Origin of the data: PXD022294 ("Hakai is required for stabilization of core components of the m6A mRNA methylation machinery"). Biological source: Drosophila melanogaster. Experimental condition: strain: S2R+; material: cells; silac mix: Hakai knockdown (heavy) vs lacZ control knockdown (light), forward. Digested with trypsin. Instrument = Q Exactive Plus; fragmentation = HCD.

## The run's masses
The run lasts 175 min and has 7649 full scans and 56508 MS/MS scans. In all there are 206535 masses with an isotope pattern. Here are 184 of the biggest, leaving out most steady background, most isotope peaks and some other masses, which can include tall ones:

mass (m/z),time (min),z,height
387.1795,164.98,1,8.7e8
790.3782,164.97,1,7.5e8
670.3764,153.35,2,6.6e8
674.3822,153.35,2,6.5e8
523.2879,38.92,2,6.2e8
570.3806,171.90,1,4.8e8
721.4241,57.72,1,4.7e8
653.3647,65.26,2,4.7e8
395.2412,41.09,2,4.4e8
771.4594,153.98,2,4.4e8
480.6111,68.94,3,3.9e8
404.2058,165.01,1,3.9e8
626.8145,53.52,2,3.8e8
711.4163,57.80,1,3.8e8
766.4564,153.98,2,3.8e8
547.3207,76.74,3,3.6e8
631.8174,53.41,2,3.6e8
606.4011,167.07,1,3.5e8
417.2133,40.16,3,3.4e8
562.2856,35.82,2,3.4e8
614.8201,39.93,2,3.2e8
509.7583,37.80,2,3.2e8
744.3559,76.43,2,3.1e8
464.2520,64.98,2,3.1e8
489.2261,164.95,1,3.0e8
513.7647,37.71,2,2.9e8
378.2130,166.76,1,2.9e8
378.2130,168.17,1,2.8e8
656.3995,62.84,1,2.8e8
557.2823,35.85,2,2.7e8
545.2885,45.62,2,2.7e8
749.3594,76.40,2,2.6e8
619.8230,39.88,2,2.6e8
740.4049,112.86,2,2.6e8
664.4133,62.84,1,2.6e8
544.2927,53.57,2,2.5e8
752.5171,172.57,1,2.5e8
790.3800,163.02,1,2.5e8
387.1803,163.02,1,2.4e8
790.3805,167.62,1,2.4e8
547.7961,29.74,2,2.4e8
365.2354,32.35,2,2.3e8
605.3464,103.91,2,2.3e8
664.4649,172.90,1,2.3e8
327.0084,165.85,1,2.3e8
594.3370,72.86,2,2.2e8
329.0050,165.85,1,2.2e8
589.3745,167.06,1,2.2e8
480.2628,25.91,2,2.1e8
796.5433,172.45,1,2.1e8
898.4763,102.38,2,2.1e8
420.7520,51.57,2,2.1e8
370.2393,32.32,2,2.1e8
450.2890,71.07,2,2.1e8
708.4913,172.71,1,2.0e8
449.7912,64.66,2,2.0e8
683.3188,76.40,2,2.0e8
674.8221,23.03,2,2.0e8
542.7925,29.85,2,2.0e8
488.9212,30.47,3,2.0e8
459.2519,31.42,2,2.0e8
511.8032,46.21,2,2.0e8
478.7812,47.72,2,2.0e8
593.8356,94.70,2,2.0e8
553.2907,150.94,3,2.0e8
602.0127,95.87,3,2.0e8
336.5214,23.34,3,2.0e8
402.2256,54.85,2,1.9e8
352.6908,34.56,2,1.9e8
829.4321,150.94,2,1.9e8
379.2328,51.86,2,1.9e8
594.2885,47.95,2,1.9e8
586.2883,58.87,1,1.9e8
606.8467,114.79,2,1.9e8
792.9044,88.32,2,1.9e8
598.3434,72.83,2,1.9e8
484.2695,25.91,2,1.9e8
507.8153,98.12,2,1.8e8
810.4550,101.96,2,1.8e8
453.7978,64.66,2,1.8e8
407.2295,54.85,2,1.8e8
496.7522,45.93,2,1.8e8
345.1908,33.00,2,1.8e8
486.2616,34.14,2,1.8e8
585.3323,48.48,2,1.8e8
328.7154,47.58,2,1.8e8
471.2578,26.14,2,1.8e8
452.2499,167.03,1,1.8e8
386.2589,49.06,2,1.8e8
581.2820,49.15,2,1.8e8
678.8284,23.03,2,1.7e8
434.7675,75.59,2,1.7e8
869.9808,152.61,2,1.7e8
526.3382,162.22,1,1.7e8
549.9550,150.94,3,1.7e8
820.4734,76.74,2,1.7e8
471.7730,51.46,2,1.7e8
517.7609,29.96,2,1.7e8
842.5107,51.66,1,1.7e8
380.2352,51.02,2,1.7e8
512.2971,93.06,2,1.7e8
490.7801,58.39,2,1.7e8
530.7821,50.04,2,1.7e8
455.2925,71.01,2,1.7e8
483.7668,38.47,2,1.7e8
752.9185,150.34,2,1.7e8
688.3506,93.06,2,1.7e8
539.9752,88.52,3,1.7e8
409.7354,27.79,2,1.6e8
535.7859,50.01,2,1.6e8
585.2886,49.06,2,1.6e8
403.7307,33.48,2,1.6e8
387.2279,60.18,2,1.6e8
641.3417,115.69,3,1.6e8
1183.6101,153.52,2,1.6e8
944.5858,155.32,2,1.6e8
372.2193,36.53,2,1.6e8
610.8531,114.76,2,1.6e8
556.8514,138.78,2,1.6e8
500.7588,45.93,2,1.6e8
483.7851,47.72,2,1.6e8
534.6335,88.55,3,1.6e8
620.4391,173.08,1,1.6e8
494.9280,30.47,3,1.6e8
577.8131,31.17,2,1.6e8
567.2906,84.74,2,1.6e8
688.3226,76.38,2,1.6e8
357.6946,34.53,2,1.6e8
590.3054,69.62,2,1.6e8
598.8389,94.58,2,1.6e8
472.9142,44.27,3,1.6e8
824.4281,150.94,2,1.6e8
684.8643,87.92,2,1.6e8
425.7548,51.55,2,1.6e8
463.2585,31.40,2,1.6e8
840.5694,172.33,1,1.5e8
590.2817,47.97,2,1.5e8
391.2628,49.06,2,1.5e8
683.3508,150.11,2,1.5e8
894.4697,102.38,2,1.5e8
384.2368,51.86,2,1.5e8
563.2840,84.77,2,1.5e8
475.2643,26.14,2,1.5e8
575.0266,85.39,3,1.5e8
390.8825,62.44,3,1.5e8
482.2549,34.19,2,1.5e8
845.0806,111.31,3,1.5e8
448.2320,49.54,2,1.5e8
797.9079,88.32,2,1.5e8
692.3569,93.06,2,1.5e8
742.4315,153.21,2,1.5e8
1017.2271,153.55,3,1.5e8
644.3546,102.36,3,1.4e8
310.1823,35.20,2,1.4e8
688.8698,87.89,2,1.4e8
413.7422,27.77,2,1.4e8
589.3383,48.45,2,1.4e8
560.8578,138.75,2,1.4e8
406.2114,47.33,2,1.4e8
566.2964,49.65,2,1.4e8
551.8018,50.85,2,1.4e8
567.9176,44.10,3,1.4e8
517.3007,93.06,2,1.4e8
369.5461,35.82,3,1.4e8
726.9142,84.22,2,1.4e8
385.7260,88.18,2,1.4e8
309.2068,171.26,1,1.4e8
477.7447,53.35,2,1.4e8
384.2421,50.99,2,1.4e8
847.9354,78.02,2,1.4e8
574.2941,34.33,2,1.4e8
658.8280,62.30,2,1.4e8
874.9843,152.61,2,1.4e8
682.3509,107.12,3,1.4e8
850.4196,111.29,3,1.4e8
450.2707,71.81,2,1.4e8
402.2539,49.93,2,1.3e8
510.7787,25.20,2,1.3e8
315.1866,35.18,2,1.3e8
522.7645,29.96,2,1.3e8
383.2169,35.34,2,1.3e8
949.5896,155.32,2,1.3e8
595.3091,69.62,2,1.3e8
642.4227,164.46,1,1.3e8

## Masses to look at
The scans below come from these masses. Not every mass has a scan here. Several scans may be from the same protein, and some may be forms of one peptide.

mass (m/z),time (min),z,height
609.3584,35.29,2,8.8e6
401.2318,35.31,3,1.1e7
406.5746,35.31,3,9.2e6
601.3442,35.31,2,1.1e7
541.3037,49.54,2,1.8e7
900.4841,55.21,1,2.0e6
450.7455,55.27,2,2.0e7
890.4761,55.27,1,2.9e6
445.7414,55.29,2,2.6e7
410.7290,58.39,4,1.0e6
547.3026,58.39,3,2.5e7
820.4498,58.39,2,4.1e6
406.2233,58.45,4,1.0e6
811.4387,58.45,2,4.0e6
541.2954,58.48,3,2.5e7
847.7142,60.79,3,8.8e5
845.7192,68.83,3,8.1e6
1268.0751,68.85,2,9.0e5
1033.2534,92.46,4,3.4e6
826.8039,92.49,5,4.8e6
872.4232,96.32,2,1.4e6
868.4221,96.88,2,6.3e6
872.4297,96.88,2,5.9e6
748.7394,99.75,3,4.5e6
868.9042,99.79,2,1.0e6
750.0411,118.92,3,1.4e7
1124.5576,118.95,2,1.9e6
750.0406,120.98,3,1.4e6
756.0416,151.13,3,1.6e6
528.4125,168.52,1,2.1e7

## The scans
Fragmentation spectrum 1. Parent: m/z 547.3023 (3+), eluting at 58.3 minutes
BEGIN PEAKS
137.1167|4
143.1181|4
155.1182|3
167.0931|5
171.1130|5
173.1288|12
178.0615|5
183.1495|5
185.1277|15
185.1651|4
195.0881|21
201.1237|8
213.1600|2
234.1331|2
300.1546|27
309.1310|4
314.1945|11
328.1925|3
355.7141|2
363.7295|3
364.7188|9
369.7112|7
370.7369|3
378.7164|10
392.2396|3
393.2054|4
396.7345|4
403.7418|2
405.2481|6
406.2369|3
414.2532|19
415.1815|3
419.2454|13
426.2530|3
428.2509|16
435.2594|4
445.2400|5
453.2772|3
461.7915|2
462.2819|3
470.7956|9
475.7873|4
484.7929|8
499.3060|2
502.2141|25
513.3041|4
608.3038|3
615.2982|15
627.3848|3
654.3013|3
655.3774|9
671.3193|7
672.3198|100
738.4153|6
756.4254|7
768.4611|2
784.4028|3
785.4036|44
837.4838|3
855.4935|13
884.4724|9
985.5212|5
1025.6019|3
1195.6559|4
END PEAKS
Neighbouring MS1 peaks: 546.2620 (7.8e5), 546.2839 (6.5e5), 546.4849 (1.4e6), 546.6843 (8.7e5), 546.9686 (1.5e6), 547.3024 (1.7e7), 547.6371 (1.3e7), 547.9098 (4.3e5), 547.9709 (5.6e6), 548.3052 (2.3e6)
Fragment ions: y6 = 672.32 | y7 = 785.40 | y2 = 300.15 | y4 = 502.21 | b2 = 195.09 | b8^2+ = 428.25 | y1 = 185.13 | y5 = 615.30 | b8 = 855.49 | b8-H2O^2+ = 419.25 | internal-TV-CO = 173.13 | b7^2+ = 378.72 | b6 = 655.38 | y8 = 884.47 | b9^2+ = 484.79 | internal-TV = 201.12 | b7 = 756.43 | b7-H2O^2+ = 369.71 | b7-H2O = 738.42 | internal-LG = 171.11 | a2 = 167.09 | b4 = 445.24 | y9 = 985.52 | internal-VL-CO = 185.17 | b10^2+ = 513.30 | y11 = 1195.66 | y7^2+ = 393.21 | b9-H2O^2+ = 475.79 | b3 = 309.13 | internal-LG-CO = 143.12 | b6^2+ = 328.19 | y3 = 415.18 | b8-H2O = 837.48 | b10 = 1025.60 | a6 = 627.38 | internal-VL = 213.16
First choice: GHNK(+8)PITVLGLSDDR(+10)
P(correct): 0.99
Source protein: Actin-interacting protein 1 (flr, Q9VU68)

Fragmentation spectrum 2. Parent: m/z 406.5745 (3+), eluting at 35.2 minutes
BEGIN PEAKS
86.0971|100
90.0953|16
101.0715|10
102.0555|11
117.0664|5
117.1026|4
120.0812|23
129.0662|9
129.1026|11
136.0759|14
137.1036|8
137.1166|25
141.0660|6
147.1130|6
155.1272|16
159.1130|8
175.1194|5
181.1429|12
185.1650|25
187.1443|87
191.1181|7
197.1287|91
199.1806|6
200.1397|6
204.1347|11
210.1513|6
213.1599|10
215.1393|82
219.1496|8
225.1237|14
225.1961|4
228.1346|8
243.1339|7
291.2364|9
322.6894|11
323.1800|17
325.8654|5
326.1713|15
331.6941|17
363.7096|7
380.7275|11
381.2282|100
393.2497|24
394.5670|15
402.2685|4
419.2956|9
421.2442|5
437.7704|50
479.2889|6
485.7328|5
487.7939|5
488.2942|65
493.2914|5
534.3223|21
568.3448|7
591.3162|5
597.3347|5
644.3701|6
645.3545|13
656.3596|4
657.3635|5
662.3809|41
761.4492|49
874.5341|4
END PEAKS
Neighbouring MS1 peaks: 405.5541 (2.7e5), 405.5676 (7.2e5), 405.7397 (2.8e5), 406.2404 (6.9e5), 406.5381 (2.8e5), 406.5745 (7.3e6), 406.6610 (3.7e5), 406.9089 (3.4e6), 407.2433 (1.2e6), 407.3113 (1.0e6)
Fragment ions: y6^2+ = 381.23 | imm(L/I) = 86.10 | a2 = 215.14 | y8^2+ = 488.29 | y7^2+ = 437.77 | y6 = 761.45 | y5 = 662.38 | internal-LV-CO = 185.17 | y1-H2O = 137.12 | y4 = 534.32 | y5^2+ = 331.69 | y5-NH3^2+ = 323.18 | y1 = 155.13 | b3-H2O = 326.17 | b2-H2O = 225.12 | y5-NH3 = 645.35 | a1 = 102.06 | y5-H2O^2+ = 322.69 | internal-LV = 213.16 | imm(Q) = 101.07 | y2 = 291.24 | y3 = 419.30 | internal-VQ = 228.13 | b2 = 243.13 | internal-VQ-CO = 200.14 | y5-H2O = 644.37 | y3^2+ = 210.15 | y8-H2O^2+ = 479.29 | y8^3+ = 325.87 | y3-NH3 = 402.27 | y7 = 874.53
First choice: ELTLVQDQK(+8)K(+8)
P(correct): 0.99
Source protein: Actin-interacting protein 1 (flr, Q9VU68)

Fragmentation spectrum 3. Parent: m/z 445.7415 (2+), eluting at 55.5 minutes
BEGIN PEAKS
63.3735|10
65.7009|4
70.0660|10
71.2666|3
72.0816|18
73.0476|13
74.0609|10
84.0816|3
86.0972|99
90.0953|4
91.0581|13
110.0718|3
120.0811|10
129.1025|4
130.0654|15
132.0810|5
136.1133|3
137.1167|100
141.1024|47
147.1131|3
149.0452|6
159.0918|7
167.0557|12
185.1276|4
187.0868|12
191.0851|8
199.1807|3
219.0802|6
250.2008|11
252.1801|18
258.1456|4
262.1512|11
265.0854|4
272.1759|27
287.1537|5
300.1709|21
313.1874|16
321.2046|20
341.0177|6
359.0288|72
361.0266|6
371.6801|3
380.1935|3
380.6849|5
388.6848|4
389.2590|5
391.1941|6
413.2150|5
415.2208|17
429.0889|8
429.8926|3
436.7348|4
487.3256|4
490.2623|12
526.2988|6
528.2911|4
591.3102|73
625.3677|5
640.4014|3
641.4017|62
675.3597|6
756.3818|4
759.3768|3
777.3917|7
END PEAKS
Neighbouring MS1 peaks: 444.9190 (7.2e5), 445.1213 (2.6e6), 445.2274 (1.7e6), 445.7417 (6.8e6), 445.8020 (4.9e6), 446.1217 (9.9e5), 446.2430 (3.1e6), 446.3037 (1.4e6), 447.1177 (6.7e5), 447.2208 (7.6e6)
Fragment ions: imm(L/I) = 86.10 | y5 = 591.31 | a2 = 272.18 | b2 = 300.17 | imm(V) = 72.08 | y4 = 490.26 | y2 = 262.15 | imm(T) = 74.06 | imm(W) = 159.09 | y6 = 777.39 | y3 = 391.19 | y5-H2O^2+ = 287.15 | y6-NH3^2+ = 380.68 | p-H2O^2+ = 436.73 | y6-H2O^2+ = 380.19 | y6-H2O = 759.38
First choice: LWTVESR
P(correct): 0.99
Source protein: Actin-interacting protein 1 (flr, Q9VU68)

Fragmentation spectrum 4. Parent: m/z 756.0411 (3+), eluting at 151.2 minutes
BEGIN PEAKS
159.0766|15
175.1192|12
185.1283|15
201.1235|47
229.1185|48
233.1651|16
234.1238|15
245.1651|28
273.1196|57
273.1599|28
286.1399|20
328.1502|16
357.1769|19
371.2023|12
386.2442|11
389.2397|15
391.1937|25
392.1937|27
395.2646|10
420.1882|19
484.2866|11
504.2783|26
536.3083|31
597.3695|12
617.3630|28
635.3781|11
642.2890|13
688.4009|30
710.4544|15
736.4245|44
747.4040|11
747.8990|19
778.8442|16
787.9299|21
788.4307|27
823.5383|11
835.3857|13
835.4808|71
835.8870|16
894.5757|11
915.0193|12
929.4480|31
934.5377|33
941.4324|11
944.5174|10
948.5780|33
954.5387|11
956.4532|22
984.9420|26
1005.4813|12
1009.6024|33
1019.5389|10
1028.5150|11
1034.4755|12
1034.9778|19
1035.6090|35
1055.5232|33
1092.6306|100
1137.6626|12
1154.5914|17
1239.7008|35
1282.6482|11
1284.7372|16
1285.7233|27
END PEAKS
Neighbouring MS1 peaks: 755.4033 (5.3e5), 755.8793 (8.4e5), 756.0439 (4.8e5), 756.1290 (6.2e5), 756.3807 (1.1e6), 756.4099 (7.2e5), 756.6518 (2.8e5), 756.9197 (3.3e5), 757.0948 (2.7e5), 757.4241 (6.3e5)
Fragment ions: y9 = 929.45 | a2 = 245.17 | b2 = 273.16 | b3 = 386.24 | y10 = 1028.52
First choice: (+26)-VFLYDGTSSELVGEFGSPAHK
P(correct): 0.35
Source protein: Actin-interacting protein 1 (flr, Q9VU68), if the peptide is right

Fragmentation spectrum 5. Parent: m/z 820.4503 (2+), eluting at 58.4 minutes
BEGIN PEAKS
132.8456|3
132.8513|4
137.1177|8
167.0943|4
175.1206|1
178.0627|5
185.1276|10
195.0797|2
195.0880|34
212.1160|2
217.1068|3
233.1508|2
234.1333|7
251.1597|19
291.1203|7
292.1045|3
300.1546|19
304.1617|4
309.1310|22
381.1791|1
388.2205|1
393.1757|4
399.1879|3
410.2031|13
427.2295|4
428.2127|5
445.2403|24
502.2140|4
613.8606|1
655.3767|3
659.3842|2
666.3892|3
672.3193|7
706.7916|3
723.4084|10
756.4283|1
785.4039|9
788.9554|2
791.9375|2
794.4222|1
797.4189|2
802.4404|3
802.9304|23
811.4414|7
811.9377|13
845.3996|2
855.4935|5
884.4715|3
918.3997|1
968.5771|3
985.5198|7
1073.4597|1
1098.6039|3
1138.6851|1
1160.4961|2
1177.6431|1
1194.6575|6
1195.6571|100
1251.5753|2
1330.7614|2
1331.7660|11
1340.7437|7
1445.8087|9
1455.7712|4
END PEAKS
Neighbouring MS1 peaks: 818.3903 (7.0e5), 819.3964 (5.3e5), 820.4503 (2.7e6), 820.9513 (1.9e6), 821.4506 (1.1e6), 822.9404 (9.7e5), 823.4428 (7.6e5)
The same neutral mass as scan 1, at another charge and at about the same time. The peaks in common include that scan's y1, y2, y4, y6, y7, y8, y9 and y11.
Fragment ions: y11 = 1195.66 | b2 = 195.09 | b4 = 445.24 | b3 = 309.13 | internal-NK(+8) = 251.16 | y2 = 300.15 | p-NH3^2+ = 811.94 | y12 = 1331.77 | y13^2+ = 723.41 | y1 = 185.13 | y13 = 1445.81 | y7 = 785.40 | b3-H2O = 291.12 | p-H2O^2+ = 811.44 | b13 = 1340.74 | y6 = 672.32 | y9 = 985.52 | b4-NH3 = 428.21 | b8 = 855.49 | b4-H2O = 427.23 | b14 = 1455.77 | a2 = 167.09 | y4 = 502.21 | b6 = 655.38 | y8 = 884.47 | b3-NH3 = 292.10 | y10 = 1098.60 | b9 = 968.58 | y12^2+ = 666.39 | y14^2+ = 791.94 | b11 = 1138.69 | b7 = 756.43 | y11-H2O = 1177.64 | internal-HNK(+8) = 388.22
First choice: GHNK(+8)PITVLGLSDDR(+10)
P(correct): 0.99
Source protein: Actin-interacting protein 1 (flr, Q9VU68)

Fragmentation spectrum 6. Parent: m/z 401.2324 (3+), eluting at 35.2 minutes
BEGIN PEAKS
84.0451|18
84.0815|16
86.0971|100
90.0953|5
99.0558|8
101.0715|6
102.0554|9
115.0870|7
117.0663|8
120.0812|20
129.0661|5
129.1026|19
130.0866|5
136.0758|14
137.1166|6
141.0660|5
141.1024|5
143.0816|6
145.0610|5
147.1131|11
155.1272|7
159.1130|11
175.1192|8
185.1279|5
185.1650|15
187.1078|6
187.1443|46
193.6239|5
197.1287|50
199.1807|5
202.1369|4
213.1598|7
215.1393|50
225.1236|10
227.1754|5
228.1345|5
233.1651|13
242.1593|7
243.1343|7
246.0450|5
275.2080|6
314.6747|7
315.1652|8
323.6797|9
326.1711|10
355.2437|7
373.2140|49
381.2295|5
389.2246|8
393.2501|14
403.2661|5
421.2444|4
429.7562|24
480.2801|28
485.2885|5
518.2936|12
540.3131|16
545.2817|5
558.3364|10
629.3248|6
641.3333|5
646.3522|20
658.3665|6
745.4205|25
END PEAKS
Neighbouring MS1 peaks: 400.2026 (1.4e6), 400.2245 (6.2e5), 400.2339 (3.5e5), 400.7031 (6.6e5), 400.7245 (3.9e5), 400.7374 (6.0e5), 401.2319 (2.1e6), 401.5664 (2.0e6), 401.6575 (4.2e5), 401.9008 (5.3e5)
Compared with scan 2, this peptide measures about 16.03 Da lighter. Shared peaks include that scan's b2. Shifted by that mass, divided by the ion's charge: that scan's y2 to 275.21, y3 to 403.27, y3^2+ to 202.14, y4 to 518.29, y5 to 646.35.
Fragment ions: imm(L/I) = 86.10 | a2 = 215.14 | y6^2+ = 373.21 | y8^2+ = 480.28 | y6 = 745.42 | y7^2+ = 429.76 | y5 = 646.35 | y1-H2O = 129.10 | imm(E-H2O) = 84.05 | imm(K-NH3) = 84.08 | internal-LV-CO = 185.17 | y4 = 518.29 | y1 = 147.11 | b3-H2O = 326.17 | b2-H2O = 225.12 | y5^2+ = 323.68 | a1 = 102.06 | y5-NH3^2+ = 315.17 | b2 = 243.13 | internal-LV = 213.16 | y5-H2O^2+ = 314.67 | y5-NH3 = 629.32 | imm(Q) = 101.07 | y2 = 275.21 | y3-NH3^2+ = 193.62 | y1-NH3 = 130.09 | internal-VQ = 228.13 | y3 = 403.27 | y3^2+ = 202.14 | y7-NH3^2+ = 421.24
First choice: ELTLVQDQKK
P(correct): 0.99
Source protein: Actin-interacting protein 1 (flr, Q9VU68)

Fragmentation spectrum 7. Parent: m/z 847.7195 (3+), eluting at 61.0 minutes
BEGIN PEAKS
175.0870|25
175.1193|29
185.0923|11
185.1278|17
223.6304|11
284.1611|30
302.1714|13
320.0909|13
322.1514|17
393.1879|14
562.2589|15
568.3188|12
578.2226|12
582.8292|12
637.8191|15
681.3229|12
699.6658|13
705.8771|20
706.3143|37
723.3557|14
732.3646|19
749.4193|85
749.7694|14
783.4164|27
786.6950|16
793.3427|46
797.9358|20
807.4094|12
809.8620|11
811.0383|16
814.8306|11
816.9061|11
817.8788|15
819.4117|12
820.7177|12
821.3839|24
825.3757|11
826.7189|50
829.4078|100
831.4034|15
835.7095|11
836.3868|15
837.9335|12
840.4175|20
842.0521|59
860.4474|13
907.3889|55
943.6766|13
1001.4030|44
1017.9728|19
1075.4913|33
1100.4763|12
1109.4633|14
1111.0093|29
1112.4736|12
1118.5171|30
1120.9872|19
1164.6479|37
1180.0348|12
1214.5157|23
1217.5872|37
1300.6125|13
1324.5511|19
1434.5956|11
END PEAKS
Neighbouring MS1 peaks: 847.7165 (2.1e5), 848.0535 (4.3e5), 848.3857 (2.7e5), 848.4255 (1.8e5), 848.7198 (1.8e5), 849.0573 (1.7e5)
Fragment ions: y9 = 907.39 | y8 = 793.34 | b12 = 1217.59 | y7 = 706.31 | b11 = 1118.52 | b3-H2O = 284.16 | y1 = 175.12 | y12 = 1324.55 | y5 = 562.26 | b15^2+ = 817.88 | y10 = 1109.46 | b13-H2O = 1300.61 | b3 = 302.17
First choice: STIYTGSHDGVVTNW(ox)NSGSGTNDR
P(correct): 0.40
Source protein: Actin-interacting protein 1 (flr, Q9VU68), if the peptide is right

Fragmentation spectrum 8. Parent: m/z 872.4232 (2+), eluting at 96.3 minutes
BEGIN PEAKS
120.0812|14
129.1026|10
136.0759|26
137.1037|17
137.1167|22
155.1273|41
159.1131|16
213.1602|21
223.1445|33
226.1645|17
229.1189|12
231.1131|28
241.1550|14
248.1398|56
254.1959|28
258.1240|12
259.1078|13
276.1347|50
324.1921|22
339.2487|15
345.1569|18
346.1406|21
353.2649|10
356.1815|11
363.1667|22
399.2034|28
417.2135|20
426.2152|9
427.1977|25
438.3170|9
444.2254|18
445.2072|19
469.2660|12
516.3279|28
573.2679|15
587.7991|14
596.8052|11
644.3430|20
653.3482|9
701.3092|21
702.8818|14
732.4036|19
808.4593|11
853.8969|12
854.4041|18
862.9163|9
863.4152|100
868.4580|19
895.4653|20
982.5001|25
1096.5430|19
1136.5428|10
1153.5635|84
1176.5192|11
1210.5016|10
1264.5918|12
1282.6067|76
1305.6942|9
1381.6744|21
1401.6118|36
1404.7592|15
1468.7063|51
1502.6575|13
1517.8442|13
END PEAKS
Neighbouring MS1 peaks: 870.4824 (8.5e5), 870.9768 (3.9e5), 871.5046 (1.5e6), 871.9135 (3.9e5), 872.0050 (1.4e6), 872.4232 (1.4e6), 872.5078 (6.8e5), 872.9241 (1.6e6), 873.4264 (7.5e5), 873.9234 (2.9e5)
Fragment ions: p-H2O^2+ = 863.42 | y10 = 1153.56 | y11 = 1282.61 | a2 = 248.14 | y13 = 1468.71 | b2 = 276.13 | y1 = 155.13 | y2 = 254.20 | y4 = 516.33 | imm(Y) = 136.08 | y8 = 982.50 | b3 = 363.17 | y1-H2O = 137.12 | b3-NH3 = 346.14 | y12 = 1381.67 | y7 = 895.47 | b4-NH3 = 445.21 | y9 = 1096.54 | y6 = 732.40 | b3-H2O = 345.16 | b4-H2O = 444.23 | b5-H2O = 573.27 | imm(F) = 120.08 | b2-NH3 = 259.11 | internal-VE = 229.12 | y11-H2O = 1264.59 | b2-H2O = 258.12 | y3 = 353.26 | y10-NH3 = 1136.54 | b11-H2O = 1210.50
First choice: QFSVEGNSYTDYVVK(+8)
P(correct): 0.99
Source protein: Actin-interacting protein 1 (flr, Q9VU68)

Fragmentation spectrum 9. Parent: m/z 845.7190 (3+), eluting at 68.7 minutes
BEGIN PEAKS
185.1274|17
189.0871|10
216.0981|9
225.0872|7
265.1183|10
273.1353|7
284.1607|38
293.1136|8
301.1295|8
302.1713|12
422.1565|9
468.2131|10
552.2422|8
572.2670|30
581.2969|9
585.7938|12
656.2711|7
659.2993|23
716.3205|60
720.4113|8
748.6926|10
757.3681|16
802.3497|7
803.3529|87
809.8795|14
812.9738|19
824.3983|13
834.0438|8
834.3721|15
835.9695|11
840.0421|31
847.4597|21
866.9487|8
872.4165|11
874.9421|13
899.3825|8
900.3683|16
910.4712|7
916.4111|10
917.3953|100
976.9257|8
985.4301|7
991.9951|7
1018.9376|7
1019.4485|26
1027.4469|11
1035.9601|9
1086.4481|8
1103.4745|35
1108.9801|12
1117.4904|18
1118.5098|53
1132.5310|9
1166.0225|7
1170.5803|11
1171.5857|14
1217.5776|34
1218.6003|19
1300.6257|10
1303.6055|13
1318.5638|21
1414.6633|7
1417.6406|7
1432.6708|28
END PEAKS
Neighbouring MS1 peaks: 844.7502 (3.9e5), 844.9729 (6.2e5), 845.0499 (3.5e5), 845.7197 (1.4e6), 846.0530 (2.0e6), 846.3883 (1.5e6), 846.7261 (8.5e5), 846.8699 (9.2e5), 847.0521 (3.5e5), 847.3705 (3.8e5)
Fragment ions: y9 = 917.40 | y8 = 803.35 | y7 = 716.32 | b11 = 1118.51 | b3-H2O = 284.16 | y10 = 1103.47 | b12 = 1217.58 | p-NH3^3+ = 840.04 | y5 = 572.27 | b14 = 1432.67 | b10 = 1019.45 | y6 = 659.30 | y12 = 1318.56 | y21^2+ = 1117.49 | y1 = 185.13 | y9-NH3 = 900.37 | b15^2+ = 809.88 | y21-NH3^2+ = 1108.98 | b3 = 302.17 | y20-NH3^2+ = 1027.45 | b13-H2O = 1300.63 | internal-YT = 265.12 | b2 = 189.09 | internal-TN = 216.10 | y20^2+ = 1035.96 | y19-NH3^2+ = 976.93 | internal-NW = 301.13 | y10-NH3 = 1086.45 | y9-H2O = 899.38 | y10^2+ = 552.24 | internal-NW-CO = 273.14 | y13 = 1417.64 | b14-H2O = 1414.66 | y19^2+ = 985.43
First choice: STIYTGSHDGVVTNWNSGSGTNDR(+10)
P(correct): 0.99
Source protein: Actin-interacting protein 1 (flr, Q9VU68)

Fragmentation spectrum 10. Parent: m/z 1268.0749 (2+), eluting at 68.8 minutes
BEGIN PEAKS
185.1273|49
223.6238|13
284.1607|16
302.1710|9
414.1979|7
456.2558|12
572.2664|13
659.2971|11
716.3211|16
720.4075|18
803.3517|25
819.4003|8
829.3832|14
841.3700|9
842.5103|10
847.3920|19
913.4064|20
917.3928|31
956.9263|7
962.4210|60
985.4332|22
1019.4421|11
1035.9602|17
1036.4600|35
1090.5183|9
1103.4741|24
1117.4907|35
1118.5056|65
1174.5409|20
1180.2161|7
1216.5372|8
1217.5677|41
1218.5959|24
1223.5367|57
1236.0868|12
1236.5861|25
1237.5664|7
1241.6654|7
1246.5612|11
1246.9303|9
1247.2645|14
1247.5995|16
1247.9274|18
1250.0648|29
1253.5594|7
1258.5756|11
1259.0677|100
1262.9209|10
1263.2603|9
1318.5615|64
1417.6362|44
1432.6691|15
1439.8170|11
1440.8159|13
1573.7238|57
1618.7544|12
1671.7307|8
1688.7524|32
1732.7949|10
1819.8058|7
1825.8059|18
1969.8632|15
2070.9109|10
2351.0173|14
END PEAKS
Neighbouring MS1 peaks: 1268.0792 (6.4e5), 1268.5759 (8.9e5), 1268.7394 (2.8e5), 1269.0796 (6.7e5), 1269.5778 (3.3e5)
The same neutral mass as scan 9, in a different charge state and at about the same time. Recurring here: that scan's y8, y9, y10, y12, y13, y19^2+, y20^2+ and y21^2+.
Fragment ions: p-H2O^2+ = 1259.07 | b11 = 1118.51 | y12 = 1318.56 | b9 = 962.42 | y15 = 1573.72 | y1 = 185.13 | y13 = 1417.64 | y20^2+ 13C = 1036.46 | y21^2+ = 1117.49 | y16 = 1688.75 | y9 = 917.39 | y8 = 803.35 | y10 = 1103.47 | y19^2+ = 985.43 | y17^2+ = 913.41 | b8 = 847.39 | y17 = 1825.81 | y20^2+ = 1035.96 | b3-H2O = 284.16 | y7 = 716.32 | b14 = 1432.67 | y19 = 1969.86 | b23 = 2351.02 | b8-H2O = 829.38 | y5 = 572.27 | b15 = 1618.75 | b10 = 1019.44 | y6 = 659.30 | b16 = 1732.79 | y20 = 2070.91 | b3 = 302.17 | a11 = 1090.52 | a8 = 819.40 | y16-NH3 = 1671.73 | y3 = 414.20 | y18^2+ = 956.93
First choice: STIYTGSHDGVVTNWNSGSGTNDR(+10)
P(correct): 0.99
Source protein: Actin-interacting protein 1 (flr, Q9VU68)

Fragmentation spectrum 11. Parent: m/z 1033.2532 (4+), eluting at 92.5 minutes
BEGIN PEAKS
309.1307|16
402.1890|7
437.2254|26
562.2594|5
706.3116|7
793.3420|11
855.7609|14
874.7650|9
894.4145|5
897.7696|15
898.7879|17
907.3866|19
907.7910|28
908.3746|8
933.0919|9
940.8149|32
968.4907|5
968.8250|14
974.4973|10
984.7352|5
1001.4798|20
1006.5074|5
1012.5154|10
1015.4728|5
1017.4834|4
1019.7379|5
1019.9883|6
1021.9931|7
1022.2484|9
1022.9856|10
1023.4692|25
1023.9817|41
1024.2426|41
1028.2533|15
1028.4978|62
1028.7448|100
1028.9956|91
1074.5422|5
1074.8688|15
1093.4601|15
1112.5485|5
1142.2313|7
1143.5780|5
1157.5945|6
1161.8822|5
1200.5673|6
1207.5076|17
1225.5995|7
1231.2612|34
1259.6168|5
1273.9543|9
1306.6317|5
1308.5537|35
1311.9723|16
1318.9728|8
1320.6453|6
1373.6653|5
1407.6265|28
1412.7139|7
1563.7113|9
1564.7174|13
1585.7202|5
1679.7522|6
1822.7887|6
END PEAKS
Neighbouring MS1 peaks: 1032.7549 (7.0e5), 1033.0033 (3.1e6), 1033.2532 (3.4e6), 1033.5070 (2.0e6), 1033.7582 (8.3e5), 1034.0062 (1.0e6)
Fragment ions: p-NH3^4+ 13C = 1028.74 | p-NH3^4+ 13C2 = 1029.00 | p-NH3^4+ = 1028.50 | y12 = 1308.55 | y35^3+ = 1231.26 | b27^3+ = 940.81 | b26^3+ = 907.79 | y13 = 1407.63 | b4 = 437.23 | y9 = 907.39 | y11 = 1207.51 | b3 = 309.13 | y37^3+ = 1311.97 | b30^3+ 13C = 1074.87 | y10 = 1093.46 | p-H2O^4+ = 1028.25 | b24^3+ = 855.76 | y15 13C = 1564.72 | y8 = 793.34 | b28^3+ = 974.50 | b29^3+ = 1012.52 | b25^3+ = 874.77 | y15 = 1563.71 | y36^3+ = 1273.95 | y7 = 706.31 | b31^3+ = 1112.55 | b30^3+ = 1074.54 | y25^3+ = 894.41 | y5 = 562.26
First choice: GHNKPITVLGLSDDRSTIYTGSHDGVVTNWNSGSGTNDR at M+2
P(correct): 0.90
Source protein: Actin-interacting protein 1 (flr, Q9VU68)

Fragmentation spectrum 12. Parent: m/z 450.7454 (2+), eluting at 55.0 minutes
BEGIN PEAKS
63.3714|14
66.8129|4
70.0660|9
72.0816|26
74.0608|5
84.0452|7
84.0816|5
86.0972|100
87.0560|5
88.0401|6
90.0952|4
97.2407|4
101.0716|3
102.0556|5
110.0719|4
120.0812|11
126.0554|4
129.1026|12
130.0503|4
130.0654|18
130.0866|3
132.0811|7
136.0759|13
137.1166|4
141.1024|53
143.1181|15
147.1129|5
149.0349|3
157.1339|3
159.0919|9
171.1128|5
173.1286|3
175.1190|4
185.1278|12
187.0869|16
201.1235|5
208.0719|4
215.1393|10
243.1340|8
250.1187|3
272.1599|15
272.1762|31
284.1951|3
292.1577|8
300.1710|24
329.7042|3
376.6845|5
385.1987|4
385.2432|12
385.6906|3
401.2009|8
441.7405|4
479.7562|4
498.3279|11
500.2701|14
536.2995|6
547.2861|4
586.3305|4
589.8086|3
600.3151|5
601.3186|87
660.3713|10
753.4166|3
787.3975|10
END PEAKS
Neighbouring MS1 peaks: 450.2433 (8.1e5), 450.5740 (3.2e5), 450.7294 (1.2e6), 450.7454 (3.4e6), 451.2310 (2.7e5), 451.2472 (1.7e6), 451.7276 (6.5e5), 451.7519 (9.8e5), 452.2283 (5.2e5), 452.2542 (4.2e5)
Relative to scan 3, the neutral mass is about 10.01 Da heavier. The peaks in common include scan 3's b2. Moved by the same mass: scan 3's y2 to 272.16, y3 to 401.20, y4 to 500.27, y5 to 601.32, y6 to 787.40.
Fragment ions: imm(L/I) = 86.10 | y5 = 601.32 | a2 = 272.18 | imm(V) = 72.08 | b2 = 300.17 | y2 = 272.16 | y4 = 500.27 | y1 = 185.13 | y6 = 787.40 | imm(W) = 159.09 | y3 = 401.20 | y5-H2O^2+ = 292.16 | imm(E-H2O) = 84.05 | internal-TV = 201.12 | imm(E) = 102.06 | imm(T) = 74.06 | y6-H2O^2+ = 385.20 | p-H2O^2+ = 441.74 | internal-TV-CO = 173.13 | y6-NH3^2+ = 385.69
First choice: LWTVESR(+10)
P(correct): 0.99
Source protein: Actin-interacting protein 1 (flr, Q9VU68)

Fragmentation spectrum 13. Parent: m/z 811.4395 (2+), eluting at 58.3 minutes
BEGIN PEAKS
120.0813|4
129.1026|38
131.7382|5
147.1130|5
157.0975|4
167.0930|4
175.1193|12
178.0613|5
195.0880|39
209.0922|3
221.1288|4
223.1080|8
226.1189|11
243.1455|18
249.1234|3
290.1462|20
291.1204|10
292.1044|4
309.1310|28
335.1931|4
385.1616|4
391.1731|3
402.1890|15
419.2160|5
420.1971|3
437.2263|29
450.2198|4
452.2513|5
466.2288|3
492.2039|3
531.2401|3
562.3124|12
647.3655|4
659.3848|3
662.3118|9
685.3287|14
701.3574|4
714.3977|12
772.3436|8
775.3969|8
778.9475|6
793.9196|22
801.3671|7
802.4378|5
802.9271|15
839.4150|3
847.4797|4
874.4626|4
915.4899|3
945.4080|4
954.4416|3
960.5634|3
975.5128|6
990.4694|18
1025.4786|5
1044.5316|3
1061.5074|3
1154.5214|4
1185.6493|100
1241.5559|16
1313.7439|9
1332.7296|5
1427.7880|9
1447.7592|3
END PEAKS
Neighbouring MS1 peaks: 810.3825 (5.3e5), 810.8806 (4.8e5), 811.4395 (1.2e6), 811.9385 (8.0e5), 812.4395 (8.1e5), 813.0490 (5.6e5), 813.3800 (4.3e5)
Relative to scan 5, this peptide measures about 18.02 Da lighter. Recurring here: that scan's b2 and b3. Shifted by that mass, divided by the ion's charge: that scan's y12 to 1313.74, y13 to 1427.79, y13^2+ to 714.40.
Fragment ions: y11 = 1185.65 | b2 = 195.09 | b4 = 437.23 | b3 = 309.13 | y2 = 290.15 | internal-NK = 243.15 | p-NH3^2+ = 802.93 | y1 = 175.12 | y13^2+ = 714.40 | b3-H2O = 291.12 | y13 = 1427.79 | y6 = 662.31 | y12 = 1313.74 | y7 = 775.40 | y9 = 975.51 | b13 = 1332.73 | p-H2O^2+ = 802.44 | b4-H2O = 419.22 | a2 = 167.09 | b3-NH3 = 292.10 | b8 = 847.48 | b6 = 647.37 | y8 = 874.46 | y4 = 492.20 | b9 = 960.56 | b4-NH3 = 420.20 | b14 = 1447.76
First choice: GHNKPITVLGLSDDR
P(correct): 0.99
Source protein: Actin-interacting protein 1 (flr, Q9VU68)

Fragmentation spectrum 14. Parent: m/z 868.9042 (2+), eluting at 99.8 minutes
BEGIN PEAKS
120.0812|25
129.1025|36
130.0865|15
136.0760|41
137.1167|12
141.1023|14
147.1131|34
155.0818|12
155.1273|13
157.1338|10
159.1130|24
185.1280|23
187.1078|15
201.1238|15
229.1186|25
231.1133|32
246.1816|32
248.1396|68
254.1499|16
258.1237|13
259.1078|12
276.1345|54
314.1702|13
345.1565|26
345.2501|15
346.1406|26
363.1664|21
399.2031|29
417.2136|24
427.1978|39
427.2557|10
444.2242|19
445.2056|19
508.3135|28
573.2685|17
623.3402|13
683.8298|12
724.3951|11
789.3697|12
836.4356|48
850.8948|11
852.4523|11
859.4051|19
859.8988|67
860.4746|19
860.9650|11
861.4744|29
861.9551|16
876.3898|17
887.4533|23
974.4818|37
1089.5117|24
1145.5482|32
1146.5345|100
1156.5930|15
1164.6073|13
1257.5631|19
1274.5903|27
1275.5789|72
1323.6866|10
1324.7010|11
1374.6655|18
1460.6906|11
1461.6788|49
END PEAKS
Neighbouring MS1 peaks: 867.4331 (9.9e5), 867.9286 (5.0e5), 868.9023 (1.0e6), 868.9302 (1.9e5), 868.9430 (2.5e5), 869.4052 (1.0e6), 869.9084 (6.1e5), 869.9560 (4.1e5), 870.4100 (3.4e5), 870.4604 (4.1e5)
Against scan 8, the neutral mass is about 7.04 Da lighter. Shared peaks include scan 8's b2 and b3. Moved by the same mass: scan 8's y9 to 1089.51, y10 to 1146.53, y11 to 1275.58, y13 to 1461.68.
Fragment ions: y10 = 1146.53 | y11 = 1275.58 | a2 = 248.14 | p-H2O^2+ = 859.90 | b2 = 276.13 | y13 = 1461.68 | imm(Y) = 136.08 | y8 = 974.48 | y1-H2O = 129.10 | y1 = 147.11 | y2 = 246.18 | y4 = 508.31 | b3-NH3 = 346.14 | b3-H2O = 345.16 | imm(F) = 120.08 | internal-VE = 229.12 | internal-SV-CO = 159.11 | y9 = 1089.51 | y7 = 887.45 | b3 = 363.17 | y11-H2O = 1257.56 | b4-NH3 = 445.21 | b5-H2O = 573.27 | y1-NH3 = 130.09 | y3 = 345.25 | internal-VE-CO = 201.12 | internal-SV = 187.11 | b2-H2O = 258.12 | y5 = 623.34 | b2-NH3 = 259.11 | y6 = 724.40
First choice: QFSVEGN(deam)SYTDYVVK
P(correct): 0.99
Source protein: Actin-interacting protein 1 (flr, Q9VU68)

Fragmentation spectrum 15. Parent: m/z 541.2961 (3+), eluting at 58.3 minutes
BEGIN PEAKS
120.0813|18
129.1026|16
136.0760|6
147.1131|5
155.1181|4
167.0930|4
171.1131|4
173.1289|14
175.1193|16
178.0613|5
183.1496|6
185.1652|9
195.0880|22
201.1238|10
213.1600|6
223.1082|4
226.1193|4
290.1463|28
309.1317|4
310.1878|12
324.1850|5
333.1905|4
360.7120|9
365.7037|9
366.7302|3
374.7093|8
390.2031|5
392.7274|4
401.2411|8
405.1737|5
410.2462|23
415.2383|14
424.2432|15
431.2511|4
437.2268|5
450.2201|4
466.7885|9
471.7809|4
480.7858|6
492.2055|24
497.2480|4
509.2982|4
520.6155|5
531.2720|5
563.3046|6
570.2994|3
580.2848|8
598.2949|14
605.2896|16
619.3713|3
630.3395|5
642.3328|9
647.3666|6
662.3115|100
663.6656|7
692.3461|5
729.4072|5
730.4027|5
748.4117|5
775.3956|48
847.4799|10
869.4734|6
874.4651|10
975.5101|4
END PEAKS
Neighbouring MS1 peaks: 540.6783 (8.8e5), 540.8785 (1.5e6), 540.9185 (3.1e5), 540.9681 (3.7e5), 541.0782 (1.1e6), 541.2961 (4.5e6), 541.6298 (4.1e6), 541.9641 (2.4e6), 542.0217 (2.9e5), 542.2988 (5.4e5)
The same neutral mass as scan 13, at another charge and at about the same time. Recurring here: scan 13's b8, y1, y2, y4, y6, y7, y8 and y9.
Fragment ions: y6 = 662.31 | y7 = 775.40 | y2 = 290.15 | y4 = 492.21 | b2 = 195.09 | y5 = 605.29 | y1 = 175.12 | b8^2+ = 424.24 | internal-TV-CO = 173.13 | b8-H2O^2+ = 415.24 | b8 = 847.48 | y8 = 874.47 | internal-TV = 201.12 | internal-VL-CO = 185.17 | b7-H2O^2+ = 365.70 | b7^2+ = 374.71 | b6 = 647.37 | internal-VL = 213.16 | b9^2+ = 480.79 | y3 = 405.17 | b7 = 748.41 | b7-H2O = 730.40 | b6^2+ = 324.19 | b6-NH3 = 630.34 | b4 = 437.23 | y9 = 975.51 | b3 = 309.13 | b10^2+ = 509.30 | internal-LG = 171.11 | a2 = 167.09 | b9-H2O^2+ = 471.78 | a6 = 619.37
First choice: GHNKPITVLGLSDDR
P(correct): 0.99
Source protein: Actin-interacting protein 1 (flr, Q9VU68)

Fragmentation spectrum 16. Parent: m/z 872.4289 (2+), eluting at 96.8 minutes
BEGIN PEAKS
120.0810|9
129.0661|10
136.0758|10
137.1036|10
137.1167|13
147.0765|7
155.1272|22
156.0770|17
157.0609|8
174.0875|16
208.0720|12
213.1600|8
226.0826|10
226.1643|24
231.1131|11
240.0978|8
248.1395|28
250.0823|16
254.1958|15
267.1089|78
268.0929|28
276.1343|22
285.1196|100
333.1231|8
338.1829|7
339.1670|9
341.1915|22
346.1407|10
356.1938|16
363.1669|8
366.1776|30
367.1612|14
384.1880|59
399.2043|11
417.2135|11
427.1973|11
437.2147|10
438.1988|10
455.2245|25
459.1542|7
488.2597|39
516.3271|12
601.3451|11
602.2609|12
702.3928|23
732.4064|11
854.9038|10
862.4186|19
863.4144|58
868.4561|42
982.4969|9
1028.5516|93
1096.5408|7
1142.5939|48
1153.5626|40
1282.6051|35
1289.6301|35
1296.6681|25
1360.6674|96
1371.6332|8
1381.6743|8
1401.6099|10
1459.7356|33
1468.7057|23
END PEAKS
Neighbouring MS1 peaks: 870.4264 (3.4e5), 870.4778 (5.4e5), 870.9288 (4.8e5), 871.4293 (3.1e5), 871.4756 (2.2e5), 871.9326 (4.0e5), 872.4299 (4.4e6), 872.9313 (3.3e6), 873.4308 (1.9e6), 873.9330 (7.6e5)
Same precursor as scan 8 and at about the same time. Shared peaks include scan 8's y4, y6, y8, y9, y10, y11, y12 and y13.
Fragment ions: p-H2O^2+ = 863.41 | y10 = 1153.56 | y11 = 1282.61 | a2 = 248.14 | y13 = 1468.71 | b2 = 276.13 | y1 = 155.13 | y2 = 254.20 | y1-H2O = 137.12 | y4 = 516.33 | y6 = 732.41 | imm(Y) = 136.08 | b3-NH3 = 346.14 | imm(F) = 120.08 | y8 = 982.50 | y12 = 1381.67 | b3 = 363.17 | y9 = 1096.54
First choice: QFSVEGNSYTDYVVK(+8)
P(correct): 0.90
Source protein: Actin-interacting protein 1 (flr, Q9VU68)

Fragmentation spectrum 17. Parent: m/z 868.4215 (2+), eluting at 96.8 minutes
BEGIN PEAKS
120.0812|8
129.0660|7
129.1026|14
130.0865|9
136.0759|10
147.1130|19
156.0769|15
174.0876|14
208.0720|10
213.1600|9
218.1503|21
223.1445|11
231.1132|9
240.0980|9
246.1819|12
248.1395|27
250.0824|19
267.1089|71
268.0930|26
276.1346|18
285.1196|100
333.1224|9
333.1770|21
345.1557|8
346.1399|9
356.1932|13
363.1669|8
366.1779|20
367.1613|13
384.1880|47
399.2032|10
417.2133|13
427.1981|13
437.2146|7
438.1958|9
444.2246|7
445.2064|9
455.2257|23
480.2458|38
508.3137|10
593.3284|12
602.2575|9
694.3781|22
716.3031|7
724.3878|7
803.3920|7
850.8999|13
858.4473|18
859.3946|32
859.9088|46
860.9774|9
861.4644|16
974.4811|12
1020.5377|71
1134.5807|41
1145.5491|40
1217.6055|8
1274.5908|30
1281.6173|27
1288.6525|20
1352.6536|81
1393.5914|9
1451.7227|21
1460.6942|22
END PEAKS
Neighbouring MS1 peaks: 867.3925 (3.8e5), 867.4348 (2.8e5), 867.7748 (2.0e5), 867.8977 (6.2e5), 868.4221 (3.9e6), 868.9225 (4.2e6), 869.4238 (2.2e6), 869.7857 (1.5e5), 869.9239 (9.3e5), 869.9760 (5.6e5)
Compared with scan 14, the neutral mass is about 0.97 Da lighter. Shared peaks include that scan's b2, b3, y1, y2, y4, y6 and y8. Shifted by that mass: scan 14's y10 to 1145.55, y11 to 1274.59, y13 to 1460.69.
Fragment ions: y10 = 1145.55 | y11 = 1274.59 | a2 = 248.14 | y13 = 1460.69 | y1 = 147.11 | b2 = 276.13 | y1-H2O = 129.10 | y8 = 974.48 | y2 = 246.18 | imm(Y) = 136.08 | y4 = 508.31 | b4-NH3 = 445.21 | y1-NH3 = 130.09 | b3-NH3 = 346.14 | b3 = 363.17 | imm(F) = 120.08 | b3-H2O = 345.16 | y6 = 724.39
First choice: QFSVEGNSYTDYVVK
P(correct): 0.90
Source protein: Actin-interacting protein 1 (flr, Q9VU68)

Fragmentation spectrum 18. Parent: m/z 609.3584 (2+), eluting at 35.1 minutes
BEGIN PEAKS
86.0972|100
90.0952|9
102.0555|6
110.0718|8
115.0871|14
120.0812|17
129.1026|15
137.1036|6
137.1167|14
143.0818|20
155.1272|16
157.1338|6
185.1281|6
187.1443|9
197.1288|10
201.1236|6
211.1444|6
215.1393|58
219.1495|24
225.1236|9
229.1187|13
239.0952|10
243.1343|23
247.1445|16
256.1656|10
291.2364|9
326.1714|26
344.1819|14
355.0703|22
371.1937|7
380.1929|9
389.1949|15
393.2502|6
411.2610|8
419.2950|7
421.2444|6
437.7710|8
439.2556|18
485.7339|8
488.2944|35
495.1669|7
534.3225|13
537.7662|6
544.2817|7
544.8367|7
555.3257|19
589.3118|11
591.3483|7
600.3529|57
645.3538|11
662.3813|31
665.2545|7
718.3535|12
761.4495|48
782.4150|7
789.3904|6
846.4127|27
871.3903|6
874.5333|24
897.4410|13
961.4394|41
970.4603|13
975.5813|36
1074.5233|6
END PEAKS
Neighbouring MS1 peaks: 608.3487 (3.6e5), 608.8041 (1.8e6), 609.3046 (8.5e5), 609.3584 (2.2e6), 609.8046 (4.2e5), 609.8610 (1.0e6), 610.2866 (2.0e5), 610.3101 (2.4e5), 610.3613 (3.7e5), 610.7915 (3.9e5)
The same neutral mass as scan 2, at another charge and at about the same time. Shared peaks include that scan's y2, y3, y4, y5, y6, y7, y7^2+ and y8^2+.
Fragment ions: imm(L/I) = 86.10 | a2 = 215.14 | p-H2O^2+ = 600.35 | y6 = 761.45 | y8 = 975.58 | y8^2+ = 488.29 | y5 = 662.38 | b3-H2O = 326.17 | y7 = 874.53 | b2 = 243.13 | b4-H2O = 439.26 | y1 = 155.13 | b3 = 344.18 | y1-H2O = 137.12 | y4 = 534.32 | y5-NH3 = 645.35 | y2 = 291.24 | b2-H2O = 225.12 | y7^2+ = 437.77 | y3 = 419.30 | y9^2+ = 544.84 | a1 = 102.06
First choice: ELTLVQDQK(+8)K(+8)
P(correct): 0.99
Source protein: Actin-interacting protein 1 (flr, Q9VU68)

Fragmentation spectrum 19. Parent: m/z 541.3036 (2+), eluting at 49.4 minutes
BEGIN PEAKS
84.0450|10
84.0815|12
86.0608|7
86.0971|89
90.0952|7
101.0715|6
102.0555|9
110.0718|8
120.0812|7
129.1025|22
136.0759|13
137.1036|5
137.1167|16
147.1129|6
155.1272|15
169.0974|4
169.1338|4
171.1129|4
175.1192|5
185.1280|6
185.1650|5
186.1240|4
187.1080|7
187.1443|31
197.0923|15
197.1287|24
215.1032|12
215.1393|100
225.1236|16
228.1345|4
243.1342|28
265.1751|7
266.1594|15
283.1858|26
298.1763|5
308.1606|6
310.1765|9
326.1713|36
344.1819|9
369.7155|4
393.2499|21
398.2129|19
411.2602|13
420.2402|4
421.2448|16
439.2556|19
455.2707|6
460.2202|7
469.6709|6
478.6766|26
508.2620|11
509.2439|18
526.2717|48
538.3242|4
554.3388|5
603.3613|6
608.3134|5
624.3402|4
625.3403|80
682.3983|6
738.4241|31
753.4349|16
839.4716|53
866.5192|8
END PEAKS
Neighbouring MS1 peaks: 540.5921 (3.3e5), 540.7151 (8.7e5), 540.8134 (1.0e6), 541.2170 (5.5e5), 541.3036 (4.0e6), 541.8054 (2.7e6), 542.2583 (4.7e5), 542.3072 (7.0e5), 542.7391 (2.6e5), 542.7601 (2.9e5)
Against scan 2, this peptide measures about 136.11 Da lighter. Recurring here: that scan's b2 and y1. Moved by the same mass: that scan's y3 to 283.19 (y2 here), y4 to 398.21 (y3 here), y5 to 526.27 (y4 here), y6 to 625.34 (y5 here), y7 to 738.42 (y6 here).
Fragment ions: a2 = 215.14 | imm(L/I) = 86.10 | y5 = 625.34 | y7 = 839.47 | y4 = 526.27 | b3-H2O = 326.17 | y6 = 738.42 | b2 = 243.13 | y2 = 283.19 | y3 = 398.21 | b4-H2O = 439.26 | y4-NH3 = 509.24 | b2-H2O = 225.12 | y1-H2O = 137.12 | y1 = 155.13 | y2-NH3 = 266.16 | y4-H2O = 508.26 | imm(E-H2O) = 84.05 | b3 = 344.18 | a1 = 102.06 | y2-H2O = 265.18 | imm(Q) = 101.07 | y5-NH3 = 608.31 | internal-VQ = 228.13 | y7^2+ = 420.24 | b5-H2O = 538.32 | y6^2+ = 369.72
First choice: ELTLVQDQK(+8)
P(correct): 0.99
Source protein: Actin-interacting protein 1 (flr, Q9VU68)

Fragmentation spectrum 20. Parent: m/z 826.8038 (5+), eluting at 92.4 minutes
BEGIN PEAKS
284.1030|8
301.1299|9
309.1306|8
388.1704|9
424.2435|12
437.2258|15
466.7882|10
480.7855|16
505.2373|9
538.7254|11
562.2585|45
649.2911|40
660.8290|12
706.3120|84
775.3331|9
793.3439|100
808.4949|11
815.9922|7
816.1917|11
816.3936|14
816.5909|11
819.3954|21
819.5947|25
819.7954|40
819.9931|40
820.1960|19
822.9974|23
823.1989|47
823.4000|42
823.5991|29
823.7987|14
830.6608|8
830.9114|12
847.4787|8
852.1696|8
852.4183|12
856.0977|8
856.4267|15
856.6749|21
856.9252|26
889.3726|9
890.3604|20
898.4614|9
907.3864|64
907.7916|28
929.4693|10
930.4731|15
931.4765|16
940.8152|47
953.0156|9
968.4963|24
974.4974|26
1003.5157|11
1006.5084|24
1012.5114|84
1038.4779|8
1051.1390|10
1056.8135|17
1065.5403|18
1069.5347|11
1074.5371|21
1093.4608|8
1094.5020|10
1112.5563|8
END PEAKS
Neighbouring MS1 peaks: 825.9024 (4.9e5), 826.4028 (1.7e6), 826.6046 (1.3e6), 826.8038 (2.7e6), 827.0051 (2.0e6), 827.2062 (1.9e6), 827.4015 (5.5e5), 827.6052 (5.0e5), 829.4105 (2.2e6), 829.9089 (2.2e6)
Fragment ions: y8 = 793.34 | y7 = 706.31 | b29^3+ = 1012.51 | y9 = 907.39 | b27^3+ = 940.82 | p-NH3^5+ 13C = 823.20 | y5 = 562.26 | p-NH3^5+ 13C2 = 823.40 | y6 = 649.29 | p-NH3^5+ 13C3 = 823.60 | b26^3+ = 907.79 | b28^3+ = 974.50 | p-NH3^5+ = 823.00 | b30^3+ = 1074.54 | y9-NH3 = 890.36 | y30^3+ = 1056.81 | b9^2+ = 480.79 | b4 = 437.23 | b8^2+ = 424.24 | y10-NH3^2+ = 538.73 | y31^3+ = 1094.50 | y9-H2O = 889.37 | y8-H2O = 775.33 | y8-H2O^2+ = 388.17 | internal-NW = 301.13 | y4 = 505.24 | b18^2+ = 953.02 | b31^3+ = 1112.56 | y10 = 1093.46 | b8 = 847.48 | b3 = 309.13
First choice: GHNKPITVLGLSDDRSTIYTGSHDGVVTNWNSGSGTNDR at M+2
P(correct): 0.85
Source protein: Actin-interacting protein 1 (flr, Q9VU68)

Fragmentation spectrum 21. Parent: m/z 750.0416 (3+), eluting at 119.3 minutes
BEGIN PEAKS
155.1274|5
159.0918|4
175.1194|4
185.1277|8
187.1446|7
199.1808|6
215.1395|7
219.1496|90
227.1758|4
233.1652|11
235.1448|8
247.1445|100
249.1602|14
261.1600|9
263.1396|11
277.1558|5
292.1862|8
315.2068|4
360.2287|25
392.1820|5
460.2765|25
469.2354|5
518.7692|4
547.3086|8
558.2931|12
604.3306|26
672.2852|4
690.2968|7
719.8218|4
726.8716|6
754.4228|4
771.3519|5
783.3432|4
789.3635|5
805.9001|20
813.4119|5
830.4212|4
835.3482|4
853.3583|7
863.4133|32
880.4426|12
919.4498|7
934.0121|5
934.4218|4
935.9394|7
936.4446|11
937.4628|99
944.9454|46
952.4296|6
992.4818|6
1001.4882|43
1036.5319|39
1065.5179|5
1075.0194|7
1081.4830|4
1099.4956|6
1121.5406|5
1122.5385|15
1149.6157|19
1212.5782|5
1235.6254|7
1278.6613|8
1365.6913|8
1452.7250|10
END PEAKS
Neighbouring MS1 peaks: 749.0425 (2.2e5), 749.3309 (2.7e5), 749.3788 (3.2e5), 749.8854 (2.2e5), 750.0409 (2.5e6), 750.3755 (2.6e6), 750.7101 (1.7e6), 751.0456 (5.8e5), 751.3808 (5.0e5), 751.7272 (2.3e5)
Fragment ions: b2 = 247.14 | y9 = 937.46 | a2 = 219.15 | y18^2+ = 944.95 | y19^2+ = 1001.49 | y10 = 1036.53 | y17^2+ = 863.41 | y6 = 604.33 | y4 = 460.28 | b3 = 360.23 | y16^2+ = 805.90 | y11 = 1149.62 | internal-LY-CO = 249.16 | y8 = 880.44 | internal-FL-CO = 233.17 | y18-H2O^2+ 13C = 936.44 | y14 = 1452.73 | internal-FL = 261.16 | y5 = 547.31 | y13 = 1365.69 | y2 = 292.19 | y12 = 1278.66 | y20^2+ = 1075.02 | y18-H2O^2+ = 935.94 | y9-H2O = 919.45 | y14^2+ = 726.87 | y19-H2O^2+ = 992.48 | b10 = 1099.50 | internal-LY = 277.16 | y1 = 155.13 | y9^2+ = 469.24 | internal-LYD = 392.18 | b11 = 1212.58 | b10-H2O = 1081.48 | y10^2+ = 518.77
First choice: VFLYDGTSSELVGEFGSPAHK(+8)
P(correct): 0.99
Source protein: Actin-interacting protein 1 (flr, Q9VU68)

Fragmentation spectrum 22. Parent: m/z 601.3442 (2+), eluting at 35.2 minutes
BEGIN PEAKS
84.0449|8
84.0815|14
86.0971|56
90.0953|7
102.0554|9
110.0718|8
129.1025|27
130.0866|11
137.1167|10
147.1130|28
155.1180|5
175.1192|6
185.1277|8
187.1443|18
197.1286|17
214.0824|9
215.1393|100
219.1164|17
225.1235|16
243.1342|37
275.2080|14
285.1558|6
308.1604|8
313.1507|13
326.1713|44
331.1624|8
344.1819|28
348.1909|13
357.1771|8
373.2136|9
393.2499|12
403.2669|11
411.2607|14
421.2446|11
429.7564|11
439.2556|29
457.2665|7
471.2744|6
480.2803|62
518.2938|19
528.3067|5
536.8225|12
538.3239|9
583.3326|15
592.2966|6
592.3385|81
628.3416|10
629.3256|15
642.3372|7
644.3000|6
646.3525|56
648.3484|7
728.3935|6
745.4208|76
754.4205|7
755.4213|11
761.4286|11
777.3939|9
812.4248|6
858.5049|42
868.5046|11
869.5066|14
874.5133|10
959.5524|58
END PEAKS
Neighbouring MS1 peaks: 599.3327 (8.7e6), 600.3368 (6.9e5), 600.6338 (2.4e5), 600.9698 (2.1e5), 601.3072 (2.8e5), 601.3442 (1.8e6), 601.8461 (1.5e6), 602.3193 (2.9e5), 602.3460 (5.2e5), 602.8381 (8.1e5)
The same neutral mass as scan 6, at another charge and at about the same time. Recurring here: scan 6's y2, y3, y4, y5, y6, y6^2+, y7^2+ and y8^2+.
Fragment ions: a2 = 215.14 | p-H2O^2+ = 592.34 | y6 = 745.42 | y8^2+ = 480.28 | y8 = 959.55 | y5 = 646.35 | imm(L/I) = 86.10 | b3-H2O = 326.17 | y7 = 858.50 | b2 = 243.13 | b4-H2O = 439.26 | y1 = 147.11 | b3 = 344.18 | y1-H2O = 129.10 | y4 = 518.29 | b2-H2O = 225.12 | y5-NH3 = 629.33 | y2 = 275.21 | imm(K-NH3) = 84.08 | y9^2+ = 536.82 | y3 = 403.27 | y1-NH3 = 130.09 | y7^2+ = 429.76 | y7-NH3^2+ = 421.24 | y5-H2O = 628.34 | b5-H2O = 538.32 | y6^2+ = 373.21 | a1 = 102.06 | imm(E-H2O) = 84.04 | b4 = 457.27 | y8-H2O^2+ = 471.27 | y6-NH3 = 728.39 | y9-NH3^2+ = 528.31
First choice: ELTLVQDQKK
P(correct): 0.99
Source protein: Actin-interacting protein 1 (flr, Q9VU68)

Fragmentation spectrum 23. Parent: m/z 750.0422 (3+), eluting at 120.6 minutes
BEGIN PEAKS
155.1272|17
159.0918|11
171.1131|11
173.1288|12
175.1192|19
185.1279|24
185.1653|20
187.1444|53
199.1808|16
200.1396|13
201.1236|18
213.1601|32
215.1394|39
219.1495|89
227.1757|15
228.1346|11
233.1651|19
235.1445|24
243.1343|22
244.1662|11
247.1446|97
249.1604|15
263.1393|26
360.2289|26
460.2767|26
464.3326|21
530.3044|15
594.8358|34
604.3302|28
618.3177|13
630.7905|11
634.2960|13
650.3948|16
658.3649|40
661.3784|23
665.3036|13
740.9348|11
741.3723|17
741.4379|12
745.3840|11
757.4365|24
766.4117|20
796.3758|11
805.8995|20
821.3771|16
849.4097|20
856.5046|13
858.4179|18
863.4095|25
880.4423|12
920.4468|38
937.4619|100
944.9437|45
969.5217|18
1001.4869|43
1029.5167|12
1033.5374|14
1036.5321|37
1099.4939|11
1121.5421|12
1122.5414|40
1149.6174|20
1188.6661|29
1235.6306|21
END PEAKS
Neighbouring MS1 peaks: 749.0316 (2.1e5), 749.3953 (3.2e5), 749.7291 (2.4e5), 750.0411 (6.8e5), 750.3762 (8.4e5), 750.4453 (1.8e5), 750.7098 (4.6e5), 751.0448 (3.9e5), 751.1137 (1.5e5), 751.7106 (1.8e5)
The same precursor as scan 21. The peaks in common include scan 21's y8, y9, y10, y11, y16^2+, y17^2+, y18^2+ and y19^2+.
Fragment ions: y9 = 937.46 | b2 = 247.14 | a2 = 219.15 | y18^2+ = 944.94 | y19^2+ = 1001.49 | internal-EL-CO = 215.14 | y10 = 1036.53 | internal-LV = 213.16 | y6 = 604.33 | b3 = 360.23 | y4 = 460.28 | y17^2+ = 863.41 | internal-EL = 243.13 | y16^2+ = 805.90 | internal-LV-CO = 185.17 | y11 = 1149.62 | y1 = 155.13 | y8 = 880.44 | b10 = 1099.49
First choice: VFLYDGTSSELVGEFGSPAHK(+8)
P(correct): 0.99
Source protein: Actin-interacting protein 1 (flr, Q9VU68)

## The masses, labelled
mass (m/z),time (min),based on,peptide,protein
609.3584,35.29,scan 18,ELTLVQDQK(+8)K(+8),flr
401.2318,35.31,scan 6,ELTLVQDQKK,flr
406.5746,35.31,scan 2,ELTLVQDQK(+8)K(+8),flr
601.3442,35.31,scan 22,ELTLVQDQKK,flr
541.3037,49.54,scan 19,ELTLVQDQK(+8),flr
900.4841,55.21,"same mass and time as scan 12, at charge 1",LWTVESR(+10),flr
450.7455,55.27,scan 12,LWTVESR(+10),flr
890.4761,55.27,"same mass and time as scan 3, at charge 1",LWTVESR,flr
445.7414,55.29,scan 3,LWTVESR,flr
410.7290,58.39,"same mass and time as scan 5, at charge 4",GHNK(+8)PITVLGLSDDR(+10),flr
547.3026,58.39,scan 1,GHNK(+8)PITVLGLSDDR(+10),flr
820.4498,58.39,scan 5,GHNK(+8)PITVLGLSDDR(+10),flr
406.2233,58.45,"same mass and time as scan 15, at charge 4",GHNKPITVLGLSDDR,flr
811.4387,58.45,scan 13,GHNKPITVLGLSDDR,flr
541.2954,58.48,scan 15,GHNKPITVLGLSDDR,flr
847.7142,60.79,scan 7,STIYTGSHDGVVTNW(ox)NSGSGTNDR (only a guess),"flr, if the peptide is right"
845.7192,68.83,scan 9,STIYTGSHDGVVTNWNSGSGTNDR(+10),flr
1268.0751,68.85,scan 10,STIYTGSHDGVVTNWNSGSGTNDR(+10),flr
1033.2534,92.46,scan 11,GHNKPITVLGLSDDRSTIYTGSHDGVVTNWNSGSGTNDR at M+2,flr
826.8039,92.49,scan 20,GHNKPITVLGLSDDRSTIYTGSHDGVVTNWNSGSGTNDR at M+2,flr
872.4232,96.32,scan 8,QFSVEGNSYTDYVVK(+8),flr
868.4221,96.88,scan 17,QFSVEGNSYTDYVVK,flr
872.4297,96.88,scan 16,QFSVEGNSYTDYVVK(+8),flr
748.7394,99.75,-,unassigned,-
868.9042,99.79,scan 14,QFSVEGN(deam)SYTDYVVK,flr
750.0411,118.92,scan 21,VFLYDGTSSELVGEFGSPAHK(+8),flr
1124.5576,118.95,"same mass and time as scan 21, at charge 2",VFLYDGTSSELVGEFGSPAHK(+8),flr
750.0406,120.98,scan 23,VFLYDGTSSELVGEFGSPAHK(+8),flr
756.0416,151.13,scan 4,(+26)-VFLYDGTSSELVGEFGSPAHK (only a guess),"flr, if the peptide is right"
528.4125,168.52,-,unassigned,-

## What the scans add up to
- Scans 1, 2, 3, 5, 6, 8, 9, 10, 11, 12, 13, 14, 15, 16, 17, 18, 19, 20, 21, 22 and 23: 8 peptides of Actin-interacting protein 1 (flr, Q9VU68). These scans cover residues 219-239, 265-271, 323-361, 392-406 and 430-439 of its 608 residues. Scans 4 and 7 may belong here too.